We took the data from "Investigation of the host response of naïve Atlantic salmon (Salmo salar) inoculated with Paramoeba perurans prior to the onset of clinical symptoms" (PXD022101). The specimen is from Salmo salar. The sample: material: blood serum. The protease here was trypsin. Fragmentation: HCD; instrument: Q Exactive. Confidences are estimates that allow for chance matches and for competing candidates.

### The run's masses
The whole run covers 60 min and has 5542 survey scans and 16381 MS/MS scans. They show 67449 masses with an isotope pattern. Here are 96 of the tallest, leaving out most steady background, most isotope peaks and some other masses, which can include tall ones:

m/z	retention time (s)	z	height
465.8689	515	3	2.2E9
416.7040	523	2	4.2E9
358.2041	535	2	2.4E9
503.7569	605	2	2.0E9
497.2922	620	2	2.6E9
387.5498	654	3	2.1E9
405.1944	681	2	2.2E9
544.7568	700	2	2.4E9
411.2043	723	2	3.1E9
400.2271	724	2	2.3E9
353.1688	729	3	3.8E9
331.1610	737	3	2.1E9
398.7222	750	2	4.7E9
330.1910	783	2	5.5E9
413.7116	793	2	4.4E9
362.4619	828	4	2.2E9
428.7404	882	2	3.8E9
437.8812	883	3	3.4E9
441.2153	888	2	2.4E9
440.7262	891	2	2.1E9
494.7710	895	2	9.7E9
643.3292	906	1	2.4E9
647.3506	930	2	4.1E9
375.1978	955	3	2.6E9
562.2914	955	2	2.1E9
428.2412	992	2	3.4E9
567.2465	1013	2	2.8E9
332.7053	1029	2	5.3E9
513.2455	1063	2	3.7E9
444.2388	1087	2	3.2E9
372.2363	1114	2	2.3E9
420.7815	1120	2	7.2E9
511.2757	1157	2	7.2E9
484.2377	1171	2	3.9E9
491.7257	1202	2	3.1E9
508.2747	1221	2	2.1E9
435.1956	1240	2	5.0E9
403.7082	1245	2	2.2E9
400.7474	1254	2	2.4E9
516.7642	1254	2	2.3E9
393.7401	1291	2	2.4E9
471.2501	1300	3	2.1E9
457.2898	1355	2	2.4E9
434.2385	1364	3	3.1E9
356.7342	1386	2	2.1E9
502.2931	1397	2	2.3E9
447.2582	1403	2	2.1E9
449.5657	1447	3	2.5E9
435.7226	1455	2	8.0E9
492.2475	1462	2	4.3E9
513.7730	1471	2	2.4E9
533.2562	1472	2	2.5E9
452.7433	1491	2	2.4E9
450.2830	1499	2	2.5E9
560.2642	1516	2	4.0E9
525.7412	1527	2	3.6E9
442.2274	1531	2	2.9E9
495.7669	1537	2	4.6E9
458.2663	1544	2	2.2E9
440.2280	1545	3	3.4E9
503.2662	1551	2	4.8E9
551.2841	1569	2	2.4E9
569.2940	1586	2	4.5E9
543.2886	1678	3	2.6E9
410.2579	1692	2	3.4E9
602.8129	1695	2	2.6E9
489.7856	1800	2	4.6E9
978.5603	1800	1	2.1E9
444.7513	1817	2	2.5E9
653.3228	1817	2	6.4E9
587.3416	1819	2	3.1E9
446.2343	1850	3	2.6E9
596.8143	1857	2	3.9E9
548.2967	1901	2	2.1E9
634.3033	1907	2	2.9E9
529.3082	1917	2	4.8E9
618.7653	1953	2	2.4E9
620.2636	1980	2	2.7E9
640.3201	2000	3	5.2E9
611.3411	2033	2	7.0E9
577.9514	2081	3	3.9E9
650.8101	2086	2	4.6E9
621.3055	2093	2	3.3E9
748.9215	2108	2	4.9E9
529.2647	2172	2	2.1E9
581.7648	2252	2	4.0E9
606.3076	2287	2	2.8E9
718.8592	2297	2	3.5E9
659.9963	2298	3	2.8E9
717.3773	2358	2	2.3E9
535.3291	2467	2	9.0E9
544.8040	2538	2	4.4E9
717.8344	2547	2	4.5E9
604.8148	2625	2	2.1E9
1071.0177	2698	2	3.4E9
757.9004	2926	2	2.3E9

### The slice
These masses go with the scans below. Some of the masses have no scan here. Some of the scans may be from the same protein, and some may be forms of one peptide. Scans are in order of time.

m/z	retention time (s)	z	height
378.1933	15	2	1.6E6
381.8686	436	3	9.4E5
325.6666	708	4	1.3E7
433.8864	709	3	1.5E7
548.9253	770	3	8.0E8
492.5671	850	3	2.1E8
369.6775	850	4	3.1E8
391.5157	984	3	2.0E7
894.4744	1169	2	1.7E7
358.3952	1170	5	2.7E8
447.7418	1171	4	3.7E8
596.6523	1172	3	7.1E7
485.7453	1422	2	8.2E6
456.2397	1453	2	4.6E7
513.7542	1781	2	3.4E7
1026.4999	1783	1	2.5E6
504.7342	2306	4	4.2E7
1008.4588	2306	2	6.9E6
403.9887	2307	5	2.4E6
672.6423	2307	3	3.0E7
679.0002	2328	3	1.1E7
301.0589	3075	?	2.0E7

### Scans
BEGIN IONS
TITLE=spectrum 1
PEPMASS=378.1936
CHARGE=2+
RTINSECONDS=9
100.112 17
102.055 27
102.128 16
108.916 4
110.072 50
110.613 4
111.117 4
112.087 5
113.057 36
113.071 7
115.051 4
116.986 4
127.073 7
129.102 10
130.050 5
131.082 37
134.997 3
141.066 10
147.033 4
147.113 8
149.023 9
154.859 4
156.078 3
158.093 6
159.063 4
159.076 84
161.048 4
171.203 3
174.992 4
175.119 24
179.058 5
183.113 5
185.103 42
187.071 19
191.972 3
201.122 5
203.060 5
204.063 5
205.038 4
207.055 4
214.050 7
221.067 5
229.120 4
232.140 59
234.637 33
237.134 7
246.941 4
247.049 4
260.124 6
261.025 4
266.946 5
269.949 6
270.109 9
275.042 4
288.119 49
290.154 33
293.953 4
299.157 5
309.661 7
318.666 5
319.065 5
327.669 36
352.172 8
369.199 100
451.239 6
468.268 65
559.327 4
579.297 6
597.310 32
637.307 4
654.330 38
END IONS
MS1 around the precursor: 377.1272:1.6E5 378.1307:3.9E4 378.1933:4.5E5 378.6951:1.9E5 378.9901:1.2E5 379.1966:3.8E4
Possible sequences: {"TGEVHGR": 0.99}
Labelled peaks:
m/z 102.055: Imm-E
m/z 110.072: Imm-H
m/z 112.087: Imm-R-17
m/z 131.082: a2
m/z 141.066: b2-18
m/z 158.093: y1-17
m/z 159.076: b2
m/z 175.119: y1
m/z 187.071: int. GE
m/z 201.122: int. EV-28
m/z 229.120: int. EV
m/z 232.140: y2
m/z 234.637: y4^2+
m/z 237.134: int. VH
m/z 260.124: a3
m/z 270.109: b3-18
m/z 288.119: b3
m/z 290.154: y5-18^2+
m/z 299.157: y5^2+
m/z 318.666: y6-18^2+
m/z 327.669: y6^2+
m/z 352.172: y3-17
m/z 369.199: y3
m/z 451.239: y4-17
m/z 468.268: y4
m/z 579.297: y5-18
m/z 597.310: y5
m/z 637.307: y6-17
m/z 654.330: y6

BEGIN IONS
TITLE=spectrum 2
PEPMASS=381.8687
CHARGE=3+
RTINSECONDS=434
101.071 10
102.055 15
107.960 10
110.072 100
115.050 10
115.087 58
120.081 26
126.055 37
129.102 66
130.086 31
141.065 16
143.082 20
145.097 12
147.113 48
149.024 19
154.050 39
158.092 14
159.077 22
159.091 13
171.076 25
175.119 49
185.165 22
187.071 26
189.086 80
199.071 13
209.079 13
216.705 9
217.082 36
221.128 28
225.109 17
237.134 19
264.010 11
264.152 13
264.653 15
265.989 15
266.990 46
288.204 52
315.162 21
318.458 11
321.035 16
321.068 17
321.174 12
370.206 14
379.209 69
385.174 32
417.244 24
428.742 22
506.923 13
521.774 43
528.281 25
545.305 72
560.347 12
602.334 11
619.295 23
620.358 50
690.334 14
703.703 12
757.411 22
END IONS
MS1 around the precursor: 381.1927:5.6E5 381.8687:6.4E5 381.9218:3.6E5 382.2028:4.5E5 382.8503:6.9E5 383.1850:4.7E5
Against scan 1, this peptide measures about 388.21 Da heavier. Shared peaks include scan 1's b2. Shifted by that mass, divided by the ion's charge: scan 1's y2 to 620.358 (y5 here), y3 to 757.411 (y6 here), y4^2+ to 428.742 (y7^2+ here), y6^2+ to 521.774 (y9^2+ here).
Possible sequences: {"TGEVHGRYPK": 0.99}
Labelled peaks:
m/z 102.055: Imm-E
m/z 110.072: Imm-H
m/z 129.102: y1-18
m/z 130.086: y1-17
m/z 141.065: b2-18
m/z 147.113: y1
m/z 159.077: b2
m/z 379.209: y6^2+
m/z 428.742: y7^2+
m/z 521.774: y9^2+
m/z 620.358: y5
m/z 757.411: y6

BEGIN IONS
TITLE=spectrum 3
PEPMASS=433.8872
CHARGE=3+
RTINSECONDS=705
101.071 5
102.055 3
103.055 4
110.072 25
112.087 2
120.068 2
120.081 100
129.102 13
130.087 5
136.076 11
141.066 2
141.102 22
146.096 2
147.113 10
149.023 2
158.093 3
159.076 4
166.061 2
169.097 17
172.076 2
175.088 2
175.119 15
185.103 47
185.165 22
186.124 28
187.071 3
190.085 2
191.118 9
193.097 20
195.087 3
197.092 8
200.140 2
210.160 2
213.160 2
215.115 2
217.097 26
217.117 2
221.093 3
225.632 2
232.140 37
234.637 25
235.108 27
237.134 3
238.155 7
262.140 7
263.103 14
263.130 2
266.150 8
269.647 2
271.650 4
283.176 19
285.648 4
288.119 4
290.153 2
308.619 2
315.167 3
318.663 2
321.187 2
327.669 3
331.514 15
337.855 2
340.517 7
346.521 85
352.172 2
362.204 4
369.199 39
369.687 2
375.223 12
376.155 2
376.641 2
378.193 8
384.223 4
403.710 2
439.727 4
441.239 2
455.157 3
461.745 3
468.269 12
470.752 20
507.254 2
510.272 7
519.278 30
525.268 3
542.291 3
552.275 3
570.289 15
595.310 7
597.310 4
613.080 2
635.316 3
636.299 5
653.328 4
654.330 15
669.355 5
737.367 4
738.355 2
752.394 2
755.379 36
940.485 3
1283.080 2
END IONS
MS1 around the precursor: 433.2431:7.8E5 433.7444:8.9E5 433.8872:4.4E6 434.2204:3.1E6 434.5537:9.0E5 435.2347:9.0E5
Compared with scan 1, the neutral mass is about 544.27 Da heavier. The peaks in common include that scan's y1, y2, y3, y4, y4^2+, y5, y6 and y6^2+.
Possible sequences: {"FDPK[Carbamidomethyl]TGEVHGR": 0.90}
Labelled peaks:
m/z 102.055: Imm-E
m/z 110.072: Imm-H
m/z 112.087: Imm-R-17
m/z 120.081: Imm-F
m/z 141.066: int. TG-18
m/z 158.093: y1-17
m/z 159.076: int. TG
m/z 175.119: y1
m/z 185.103: y3^2+
m/z 187.071: int. GE
m/z 195.087: int. HG
m/z 215.115: y2-17
m/z 232.140: y2
m/z 234.637: y4^2+
m/z 235.108: a2
m/z 237.134: int. VH
m/z 263.103: b2
m/z 283.176: int. PK[Carbamidomethyl]
m/z 288.119: int. TGE
m/z 290.153: y5-18^2+
m/z 318.663: y6-18^2+
m/z 327.669: y6^2+
m/z 346.521: y9^3+
m/z 352.172: b6^2+
m/z 369.199: y3
m/z 378.193: y7^2+
m/z 384.223: int. PK[Carbamidomethyl]T
m/z 461.745: y8-18^2+
m/z 468.269: y4
m/z 470.752: y8^2+
m/z 510.272: y9-18^2+
m/z 519.278: y9^2+
m/z 570.289: int. PK[Carbamidomethyl]TGE
m/z 597.310: y5
m/z 654.330: y6
m/z 669.355: int. PK[Carbamidomethyl]TGEV
m/z 737.367: y7-18
m/z 738.355: y7-17
m/z 755.379: y7

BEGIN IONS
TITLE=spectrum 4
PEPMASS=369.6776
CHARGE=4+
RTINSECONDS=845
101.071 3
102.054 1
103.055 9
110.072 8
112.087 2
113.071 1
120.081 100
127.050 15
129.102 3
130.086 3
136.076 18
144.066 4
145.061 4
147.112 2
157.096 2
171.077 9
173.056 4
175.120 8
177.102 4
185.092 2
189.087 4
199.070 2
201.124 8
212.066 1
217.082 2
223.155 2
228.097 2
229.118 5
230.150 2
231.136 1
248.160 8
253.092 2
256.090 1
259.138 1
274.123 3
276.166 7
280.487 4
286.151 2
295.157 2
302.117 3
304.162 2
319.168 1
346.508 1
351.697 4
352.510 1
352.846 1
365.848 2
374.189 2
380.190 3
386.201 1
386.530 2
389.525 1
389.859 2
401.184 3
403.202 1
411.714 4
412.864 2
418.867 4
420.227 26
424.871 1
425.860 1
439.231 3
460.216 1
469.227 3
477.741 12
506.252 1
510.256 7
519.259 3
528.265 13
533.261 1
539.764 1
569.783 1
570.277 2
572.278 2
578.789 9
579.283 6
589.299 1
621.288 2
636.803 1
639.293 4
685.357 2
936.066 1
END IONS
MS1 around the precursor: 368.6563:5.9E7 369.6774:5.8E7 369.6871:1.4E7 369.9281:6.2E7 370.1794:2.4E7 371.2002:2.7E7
Possible sequences: {"FGDTTDHIERER": 0.99}
Labelled peaks:
m/z 102.054: Imm-E
m/z 110.072: Imm-H
m/z 112.087: Imm-R-17
m/z 120.081: Imm-F
m/z 145.061: int. GD-28
m/z 173.056: int. GD
m/z 175.120: y1
m/z 177.102: a2
m/z 189.087: int. DT-28
m/z 199.070: int. DT-18
m/z 217.082: int. DT
m/z 253.092: int. DH
m/z 280.487: y6^3+
m/z 286.151: y2-18
m/z 295.157: y4^2+
m/z 302.117: b3-18
m/z 304.162: y2
m/z 351.697: y5^2+
m/z 352.510: y8^3+
m/z 352.846: y8^3+ isotope
m/z 380.190: int. HIE
m/z 386.201: y9^3+
m/z 411.714: y6-17^2+
m/z 420.227: y6^2+
m/z 469.227: y7-17^2+
m/z 477.741: y7^2+
m/z 519.259: y8-18^2+
m/z 528.265: y8^2+
m/z 569.783: y9-18^2+
m/z 570.277: y9-17^2+
m/z 572.278: y4-17
m/z 578.789: y9^2+
m/z 589.299: y4
m/z 685.357: y5-17

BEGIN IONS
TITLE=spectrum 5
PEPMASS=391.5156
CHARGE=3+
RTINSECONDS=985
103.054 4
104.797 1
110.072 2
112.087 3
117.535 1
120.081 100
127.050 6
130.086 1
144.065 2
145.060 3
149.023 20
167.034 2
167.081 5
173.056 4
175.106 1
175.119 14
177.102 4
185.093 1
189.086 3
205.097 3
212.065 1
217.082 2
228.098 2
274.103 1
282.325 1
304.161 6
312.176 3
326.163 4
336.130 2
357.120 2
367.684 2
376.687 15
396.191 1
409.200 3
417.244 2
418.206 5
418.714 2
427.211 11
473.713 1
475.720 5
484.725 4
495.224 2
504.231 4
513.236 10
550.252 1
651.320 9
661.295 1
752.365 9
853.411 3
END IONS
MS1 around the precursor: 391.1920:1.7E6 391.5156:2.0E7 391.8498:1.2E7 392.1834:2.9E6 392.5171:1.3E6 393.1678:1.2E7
Compared with scan 4, this peptide measures about 303.16 Da lighter. The peaks in common include scan 4's y1 and y2. Moved by the same mass, divided by the ion's charge: that scan's y7^2+ to 326.163 (y5^2+ here), y8^2+ to 376.687 (y6^2+ here), y9^2+ to 427.211 (y7^2+ here).
Possible sequences: {"FGDTTD[Dehydrated]HIER": 0.85}
Labelled peaks:
m/z 110.072: Imm-H
m/z 112.087: Imm-R-17
m/z 120.081: Imm-F
m/z 145.060: int. GD-28
m/z 173.056: int. GD
m/z 175.119: y1
m/z 177.102: a2
m/z 189.086: int. DT-28
m/z 205.097: b2
m/z 217.082: int. DT
m/z 274.103: int. GDT
m/z 304.161: y2
m/z 326.163: y5^2+
m/z 336.130: int. TD[Dehydrated]H
m/z 367.684: y6-18^2+
m/z 376.687: y6^2+
m/z 417.244: y3
m/z 418.206: y7-18^2+
m/z 427.211: y7^2+
m/z 475.720: y8-18^2+
m/z 484.725: y8^2+
m/z 504.231: y9-18^2+
m/z 513.236: y9^2+
m/z 651.320: y5
m/z 752.365: y6
m/z 853.411: y7

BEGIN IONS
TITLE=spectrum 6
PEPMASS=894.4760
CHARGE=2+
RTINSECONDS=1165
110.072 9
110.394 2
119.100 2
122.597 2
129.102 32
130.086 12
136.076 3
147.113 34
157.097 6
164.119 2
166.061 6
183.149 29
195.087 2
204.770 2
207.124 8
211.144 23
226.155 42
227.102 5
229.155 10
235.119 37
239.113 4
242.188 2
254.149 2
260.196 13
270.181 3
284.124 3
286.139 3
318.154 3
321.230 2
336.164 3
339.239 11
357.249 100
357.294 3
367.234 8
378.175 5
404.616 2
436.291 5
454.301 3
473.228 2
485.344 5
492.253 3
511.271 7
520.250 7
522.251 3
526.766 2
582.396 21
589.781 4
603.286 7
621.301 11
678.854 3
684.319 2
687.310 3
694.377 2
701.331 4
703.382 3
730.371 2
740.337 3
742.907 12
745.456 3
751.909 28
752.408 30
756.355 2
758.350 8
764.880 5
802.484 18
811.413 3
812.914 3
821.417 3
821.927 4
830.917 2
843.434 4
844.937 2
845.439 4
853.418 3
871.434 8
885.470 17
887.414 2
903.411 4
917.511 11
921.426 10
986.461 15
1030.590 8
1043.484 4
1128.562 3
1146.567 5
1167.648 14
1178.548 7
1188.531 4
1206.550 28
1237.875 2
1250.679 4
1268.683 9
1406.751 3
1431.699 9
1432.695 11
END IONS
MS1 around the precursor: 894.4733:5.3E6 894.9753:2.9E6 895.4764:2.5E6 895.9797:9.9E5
Possible sequences: {"VGEPHTHLDGYPKPLK": 0.99}
Labelled peaks:
m/z 110.072: Imm-H
m/z 129.102: a2
m/z 130.086: y1-17
m/z 136.076: Imm-Y
m/z 147.113: y1
m/z 157.097: b2
m/z 183.149: int. PL-28
m/z 207.124: int. PH-28
m/z 211.144: int. PL
m/z 226.155: int. PK
m/z 227.102: int. EP
m/z 235.119: int. PH
m/z 239.113: int. HT
m/z 242.188: y2-18
m/z 260.196: y2
m/z 284.124: int. GEP
m/z 286.139: b3
m/z 318.154: int. PHT-18
m/z 336.164: int. PHT
m/z 339.239: y3-18
m/z 357.249: y3
m/z 436.291: int. PKPL
m/z 473.228: int. PHTH
m/z 485.344: y4
m/z 492.253: a5
m/z 520.250: b5
m/z 522.251: b10^2+
m/z 582.396: y5
m/z 603.286: b6-18
m/z 621.301: b6
m/z 694.377: y12-18^2+
m/z 701.331: int. PHTHLD
m/z 703.382: y12^2+
m/z 740.337: b7-18
m/z 742.907: y13-18^2+
m/z 745.456: y6
m/z 751.909: y13^2+
m/z 752.408: y13^2+ isotope
m/z 758.350: b7
m/z 764.880: b14^2+
m/z 802.484: y7
m/z 812.914: b15-17^2+
m/z 821.417: b15^2+
m/z 844.937: y15^2+
m/z 845.439: y15^2+ isotope
m/z 871.434: b8
m/z 885.470: precursor-18^2+
m/z 917.511: y8
m/z 986.461: b9
m/z 1030.590: y9
m/z 1043.484: b10
m/z 1167.648: y10
m/z 1188.531: b11-18
m/z 1206.550: b11
m/z 1250.679: y11-18
m/z 1431.699: b13
m/z 1432.695: b13 isotope

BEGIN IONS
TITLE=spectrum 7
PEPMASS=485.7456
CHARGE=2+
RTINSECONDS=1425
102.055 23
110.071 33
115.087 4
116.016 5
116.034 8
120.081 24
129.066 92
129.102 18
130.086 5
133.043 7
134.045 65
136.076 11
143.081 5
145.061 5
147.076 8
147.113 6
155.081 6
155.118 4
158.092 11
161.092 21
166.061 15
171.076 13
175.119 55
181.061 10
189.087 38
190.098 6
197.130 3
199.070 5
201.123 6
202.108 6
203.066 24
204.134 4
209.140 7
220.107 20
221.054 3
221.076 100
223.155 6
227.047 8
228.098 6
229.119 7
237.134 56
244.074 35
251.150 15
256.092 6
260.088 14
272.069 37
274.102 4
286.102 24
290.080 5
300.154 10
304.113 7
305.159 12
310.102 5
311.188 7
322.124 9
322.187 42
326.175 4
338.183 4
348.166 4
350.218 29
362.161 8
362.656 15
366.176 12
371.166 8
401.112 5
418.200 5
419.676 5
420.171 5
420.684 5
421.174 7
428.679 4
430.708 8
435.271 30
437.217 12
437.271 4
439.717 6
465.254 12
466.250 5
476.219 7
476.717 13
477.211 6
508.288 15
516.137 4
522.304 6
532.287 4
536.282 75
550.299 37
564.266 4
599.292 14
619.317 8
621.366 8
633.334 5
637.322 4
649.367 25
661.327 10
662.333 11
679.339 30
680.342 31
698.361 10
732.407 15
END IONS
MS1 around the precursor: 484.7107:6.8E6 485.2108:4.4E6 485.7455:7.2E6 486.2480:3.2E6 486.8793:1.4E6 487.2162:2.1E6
Possible sequences: {"VHLDAITSD": 0.99}
Labelled peaks:
m/z 110.071: Imm-H
m/z 116.034: y1-18
m/z 134.045: y1
m/z 203.066: y2-18
m/z 209.140: a2
m/z 221.076: y2
m/z 237.134: b2
m/z 300.154: int. LDA
m/z 304.113: y3-18
m/z 322.124: y3
m/z 350.218: b3
m/z 366.176: int. HLD
m/z 437.217: int. HLDA
m/z 508.288: a5
m/z 536.282: b5
m/z 649.367: b6
m/z 732.407: b7-18

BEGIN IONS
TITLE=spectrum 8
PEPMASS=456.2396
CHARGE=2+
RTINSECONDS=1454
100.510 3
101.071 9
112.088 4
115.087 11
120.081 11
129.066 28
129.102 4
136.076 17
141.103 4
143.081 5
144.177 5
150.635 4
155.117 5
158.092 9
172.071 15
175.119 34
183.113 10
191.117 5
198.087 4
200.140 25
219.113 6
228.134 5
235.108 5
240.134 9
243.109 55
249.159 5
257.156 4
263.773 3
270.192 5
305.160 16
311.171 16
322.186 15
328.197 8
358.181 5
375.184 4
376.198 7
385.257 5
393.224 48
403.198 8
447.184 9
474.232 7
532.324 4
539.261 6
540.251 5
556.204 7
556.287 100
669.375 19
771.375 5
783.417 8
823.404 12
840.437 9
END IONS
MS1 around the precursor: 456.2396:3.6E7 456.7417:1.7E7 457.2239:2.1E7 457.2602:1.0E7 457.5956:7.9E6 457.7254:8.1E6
Possible sequences: {"AGNIYAFR": 0.99}
Labelled peaks:
m/z 101.071: a2
m/z 112.088: Imm-R-17
m/z 120.081: Imm-F
m/z 129.066: b2
m/z 136.076: Imm-Y
m/z 158.092: y1-17
m/z 172.071: int. GN
m/z 175.119: y1
m/z 191.117: int. AF-28
m/z 200.140: int. NI-28
m/z 219.113: int. AF
m/z 228.134: int. NI
m/z 235.108: int. YA
m/z 243.109: b3
m/z 305.160: y2-17
m/z 322.186: y2
m/z 376.198: y3-17
m/z 393.224: y3
m/z 539.261: y4-17
m/z 556.287: y4
m/z 669.375: y5
m/z 783.417: y6
m/z 823.404: y7-17
m/z 840.437: y7

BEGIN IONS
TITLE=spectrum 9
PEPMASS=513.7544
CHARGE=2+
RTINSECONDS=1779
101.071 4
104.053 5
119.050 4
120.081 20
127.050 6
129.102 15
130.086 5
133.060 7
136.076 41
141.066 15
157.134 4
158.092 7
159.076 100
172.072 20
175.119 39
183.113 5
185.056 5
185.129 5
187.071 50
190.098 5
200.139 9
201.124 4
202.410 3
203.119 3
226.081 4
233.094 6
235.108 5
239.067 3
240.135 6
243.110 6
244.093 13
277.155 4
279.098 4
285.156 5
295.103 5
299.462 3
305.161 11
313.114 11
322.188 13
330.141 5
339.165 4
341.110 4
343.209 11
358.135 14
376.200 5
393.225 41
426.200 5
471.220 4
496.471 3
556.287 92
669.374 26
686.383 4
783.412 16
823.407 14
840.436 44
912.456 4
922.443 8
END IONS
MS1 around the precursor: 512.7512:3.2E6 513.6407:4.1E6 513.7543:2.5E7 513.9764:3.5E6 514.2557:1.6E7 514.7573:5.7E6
Relative to scan 8, the neutral mass is about 115.03 Da heavier. Shared peaks include scan 8's y1, y2, y3, y4, y5, y6 and y7. Shifted by that mass: scan 8's b2 to 244.093 (b3 here), b3 to 358.135 (b4 here).
Possible sequences: {"DAGNIYAFR": 0.99}
Labelled peaks:
m/z 120.081: Imm-F
m/z 136.076: Imm-Y
m/z 158.092: y1-17
m/z 159.076: a2
m/z 172.072: int. GN
m/z 175.119: y1
m/z 187.071: b2
m/z 226.081: b3-18
m/z 235.108: int. YA
m/z 243.110: int. AGN
m/z 244.093: b3
m/z 277.155: int. IY
m/z 285.156: int. GNI
m/z 305.161: y2-17
m/z 322.188: y2
m/z 330.141: a4
m/z 341.110: b4-17
m/z 358.135: b4
m/z 376.200: y3-17
m/z 393.225: y3
m/z 471.220: b5
m/z 556.287: y4
m/z 669.374: y5
m/z 783.412: y6
m/z 823.407: y7-17
m/z 840.436: y7

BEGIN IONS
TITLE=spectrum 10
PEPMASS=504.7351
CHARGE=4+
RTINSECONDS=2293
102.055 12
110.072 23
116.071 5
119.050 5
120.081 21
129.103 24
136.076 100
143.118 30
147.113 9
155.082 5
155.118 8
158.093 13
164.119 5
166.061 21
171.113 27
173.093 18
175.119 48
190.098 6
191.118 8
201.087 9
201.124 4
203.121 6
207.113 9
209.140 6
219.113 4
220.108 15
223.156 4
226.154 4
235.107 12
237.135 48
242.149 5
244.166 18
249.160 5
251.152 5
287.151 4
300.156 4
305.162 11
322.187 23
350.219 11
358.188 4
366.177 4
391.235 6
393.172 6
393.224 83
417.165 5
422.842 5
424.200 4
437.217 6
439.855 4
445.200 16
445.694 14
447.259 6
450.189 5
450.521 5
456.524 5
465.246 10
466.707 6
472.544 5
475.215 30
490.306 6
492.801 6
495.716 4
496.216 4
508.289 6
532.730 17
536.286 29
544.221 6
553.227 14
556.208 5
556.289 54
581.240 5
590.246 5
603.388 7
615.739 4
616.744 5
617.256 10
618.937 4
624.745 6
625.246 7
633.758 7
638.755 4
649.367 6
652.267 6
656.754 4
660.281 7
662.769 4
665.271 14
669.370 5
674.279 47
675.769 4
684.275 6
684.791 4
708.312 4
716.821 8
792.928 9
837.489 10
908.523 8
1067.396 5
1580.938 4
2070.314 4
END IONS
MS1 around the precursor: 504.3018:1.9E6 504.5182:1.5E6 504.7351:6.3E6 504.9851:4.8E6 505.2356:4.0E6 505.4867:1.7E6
Against scan 9, this peptide measures about 989.42 Da heavier. Shared peaks include that scan's y1, y2, y3, y4 and y5.
Possible sequences: {"VHLDAITSDDAGNIYAFR and a potassium ion in place of a proton (+37.956 Da), position not fixed by the fragments": 0.90}
Labelled peaks:
m/z 110.072: Imm-H
m/z 120.081: Imm-F
m/z 136.076: Imm-Y
m/z 158.093: y1-17
m/z 175.119: y1
m/z 191.118: int. AF-28
m/z 207.113: int. YA-28
m/z 209.140: a2
m/z 219.113: int. AF
m/z 223.156: int. HL-28
m/z 235.107: int. YA
m/z 237.135: b2
m/z 251.152: int. HL
m/z 300.156: int. LDA
m/z 305.162: y2-17
m/z 322.187: y2
m/z 350.219: b3
m/z 366.177: int. HLD
m/z 393.224: y3
m/z 437.217: int. HLDA
m/z 465.246: b4
m/z 508.289: a5
m/z 532.730: y9^2+
m/z 536.286: b5
m/z 544.221: b10-18^2+
m/z 553.227: b10^2+
m/z 556.289: y4
m/z 581.240: y10-18^2+
m/z 590.246: y10^2+
m/z 617.256: b12^2+
m/z 625.246: y11-17^2+
m/z 633.758: y11^2+
m/z 649.367: b6
m/z 665.271: b13-18^2+
m/z 669.370: y5
m/z 674.279: b13^2+
m/z 675.769: y12-17^2+
m/z 684.275: y12^2+

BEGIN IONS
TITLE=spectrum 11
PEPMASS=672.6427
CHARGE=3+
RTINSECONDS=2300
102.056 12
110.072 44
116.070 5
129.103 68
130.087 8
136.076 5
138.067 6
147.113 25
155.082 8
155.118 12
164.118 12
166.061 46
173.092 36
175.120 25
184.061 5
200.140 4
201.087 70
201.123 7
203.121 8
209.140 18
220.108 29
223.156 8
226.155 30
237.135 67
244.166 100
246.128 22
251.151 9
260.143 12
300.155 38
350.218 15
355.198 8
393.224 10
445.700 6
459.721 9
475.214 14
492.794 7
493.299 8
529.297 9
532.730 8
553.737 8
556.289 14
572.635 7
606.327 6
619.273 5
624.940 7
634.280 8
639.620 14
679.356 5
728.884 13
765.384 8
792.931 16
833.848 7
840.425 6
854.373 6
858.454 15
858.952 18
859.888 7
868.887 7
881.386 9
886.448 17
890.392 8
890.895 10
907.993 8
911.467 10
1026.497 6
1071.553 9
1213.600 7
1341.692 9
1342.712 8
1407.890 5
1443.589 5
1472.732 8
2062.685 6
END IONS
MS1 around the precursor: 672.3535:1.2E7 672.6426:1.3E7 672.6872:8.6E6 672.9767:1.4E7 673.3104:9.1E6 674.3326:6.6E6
Possible sequences: {"VHLDAITSDDAGNIYAFR, carrying a calcium ion in place of two protons (+37.947 Da) at an undetermined site": 0.40}
Labelled peaks:
m/z 110.072: Imm-H
m/z 136.076: Imm-Y
m/z 175.120: y1
m/z 209.140: a2
m/z 237.135: b2
m/z 300.155: int. LDA
m/z 350.218: b3
m/z 393.224: y3
m/z 532.730: y9^2+
m/z 556.289: y4
m/z 639.620: y17^3+
m/z 833.848: y15^2+
m/z 840.425: y7
m/z 881.386: y16-18^2+
m/z 890.392: y16^2+
m/z 890.895: y16^2+ isotope
m/z 911.467: y8
m/z 1443.589: b14-17

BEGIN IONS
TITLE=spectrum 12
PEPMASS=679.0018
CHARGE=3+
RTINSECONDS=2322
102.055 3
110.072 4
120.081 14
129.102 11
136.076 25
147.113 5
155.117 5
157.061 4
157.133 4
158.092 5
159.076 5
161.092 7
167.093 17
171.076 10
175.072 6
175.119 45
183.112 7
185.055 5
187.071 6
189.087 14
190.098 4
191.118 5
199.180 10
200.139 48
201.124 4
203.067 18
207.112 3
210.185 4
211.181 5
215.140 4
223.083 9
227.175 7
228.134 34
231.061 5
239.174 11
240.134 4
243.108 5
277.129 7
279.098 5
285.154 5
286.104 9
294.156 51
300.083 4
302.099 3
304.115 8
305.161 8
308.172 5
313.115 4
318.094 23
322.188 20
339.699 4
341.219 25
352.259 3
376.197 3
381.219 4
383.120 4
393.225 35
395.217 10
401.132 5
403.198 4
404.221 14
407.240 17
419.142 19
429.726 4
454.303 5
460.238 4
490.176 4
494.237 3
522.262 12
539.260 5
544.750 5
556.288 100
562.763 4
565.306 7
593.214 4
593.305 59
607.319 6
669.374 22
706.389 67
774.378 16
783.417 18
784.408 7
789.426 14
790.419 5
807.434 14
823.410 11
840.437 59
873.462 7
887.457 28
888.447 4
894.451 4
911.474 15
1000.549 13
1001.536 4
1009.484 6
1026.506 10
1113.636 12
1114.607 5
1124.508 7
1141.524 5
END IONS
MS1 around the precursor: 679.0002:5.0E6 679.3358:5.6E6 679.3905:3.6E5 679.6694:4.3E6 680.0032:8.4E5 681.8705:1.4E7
Possible sequences: {"VH[Carbamidomethyl]LDAITSDDAGNIYAFR": 0.35, "[Carbamidomethyl]-VHLDAITSDDAGNIYAFR": 0.35}
Labelled peaks (best match):
m/z 110.072: Imm-H
m/z 120.081: Imm-F
m/z 136.076: Imm-Y
m/z 158.092: y1-17
m/z 159.076: int. DA-28
m/z 161.092: int. TS-28
m/z 171.076: int. TS-18
m/z 175.072: int. SD-28
m/z 175.119: y1
m/z 185.055: int. SD-18
m/z 187.071: int. DA
m/z 189.087: int. TS
m/z 200.139: int. NI-28
m/z 203.067: int. SD
m/z 215.140: int. IT
m/z 228.134: int. NI
m/z 231.061: int. DD
m/z 243.108: int. AGN
m/z 285.154: int. GNI
m/z 286.104: int. TSD-18
m/z 294.156: b2
m/z 300.083: int. SDD-18
m/z 302.099: int. DDA
m/z 304.115: int. TSD
m/z 305.161: y2-17
m/z 308.172: int. H[Carbamidomethyl]L
m/z 318.094: int. SDD
m/z 322.188: y2
m/z 376.197: y3-17
m/z 393.225: y3
m/z 395.217: b7-18^2+
m/z 404.221: b7^2+
m/z 407.240: b3
m/z 419.142: int. TSDD
m/z 494.237: int. H[Carbamidomethyl]LDA
m/z 522.262: b4
m/z 539.260: y4-17
m/z 556.288: y4
m/z 562.763: b10^2+
m/z 565.306: a5
m/z 593.305: b5
m/z 669.374: y5
m/z 706.389: b6
m/z 783.417: y6
m/z 789.426: b7-18
m/z 807.434: b7
m/z 823.410: y7-17
m/z 840.437: y7
m/z 911.474: y8
m/z 1009.484: b9
m/z 1026.506: y9
m/z 1124.508: b10
m/z 1141.524: y10

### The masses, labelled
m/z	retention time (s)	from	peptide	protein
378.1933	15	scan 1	TGEVHGR	hpxa
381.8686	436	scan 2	TGEVHGRYPK	hpxa
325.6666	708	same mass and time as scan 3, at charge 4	FDPK[Carbamidomethyl]TGEVHGR	hpxa
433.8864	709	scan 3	FDPK[Carbamidomethyl]TGEVHGR	hpxa
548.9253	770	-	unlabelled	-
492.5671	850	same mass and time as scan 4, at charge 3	FGDTTDHIERER	hpxa
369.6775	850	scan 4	FGDTTDHIERER	hpxa
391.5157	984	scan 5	FGDTTD[Dehydrated]HIER	hpxa
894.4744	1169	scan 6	VGEPHTHLDGYPKPLK	hpxa
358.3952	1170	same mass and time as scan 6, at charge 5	VGEPHTHLDGYPKPLK	hpxa
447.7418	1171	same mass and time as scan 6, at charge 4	VGEPHTHLDGYPKPLK	hpxa
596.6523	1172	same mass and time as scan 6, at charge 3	VGEPHTHLDGYPKPLK	hpxa
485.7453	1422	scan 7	VHLDAITSD	hpxa
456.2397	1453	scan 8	AGNIYAFR	hpxa
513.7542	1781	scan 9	DAGNIYAFR	hpxa
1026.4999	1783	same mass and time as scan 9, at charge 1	DAGNIYAFR	hpxa
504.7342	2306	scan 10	VHLDAITSDDAGNIYAFR and a potassium ion in place of a proton (+37.956 Da), position not fixed by the fragments	hpxa
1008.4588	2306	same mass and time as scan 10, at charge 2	VHLDAITSDDAGNIYAFR with a potassium ion in place of a proton (+37.956 Da) (unlocalised)	hpxa
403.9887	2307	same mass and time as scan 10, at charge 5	VHLDAITSDDAGNIYAFR and a potassium ion in place of a proton (+37.956 Da), position not fixed by the fragments	hpxa
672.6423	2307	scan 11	VHLDAITSDDAGNIYAFR and a calcium ion in place of two protons (+37.947 Da), position not fixed by the fragments (only a guess)	hpxa, if the peptide is right
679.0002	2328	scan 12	VH[Carbamidomethyl]LDAITSDDAGNIYAFR (only a guess)	hpxa, if the peptide is right
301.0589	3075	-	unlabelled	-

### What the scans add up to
- Scans 1, 2, 3, 4, 5, 6, 7, 8, 9 and 10: 10 peptides of Hemopexin (hpxa, A0A1S3PQV6). These scans cover residues 222-235, 247-258, 262-279 and 332-347 of its 448 residues. Scans 11 and 12 may belong here too.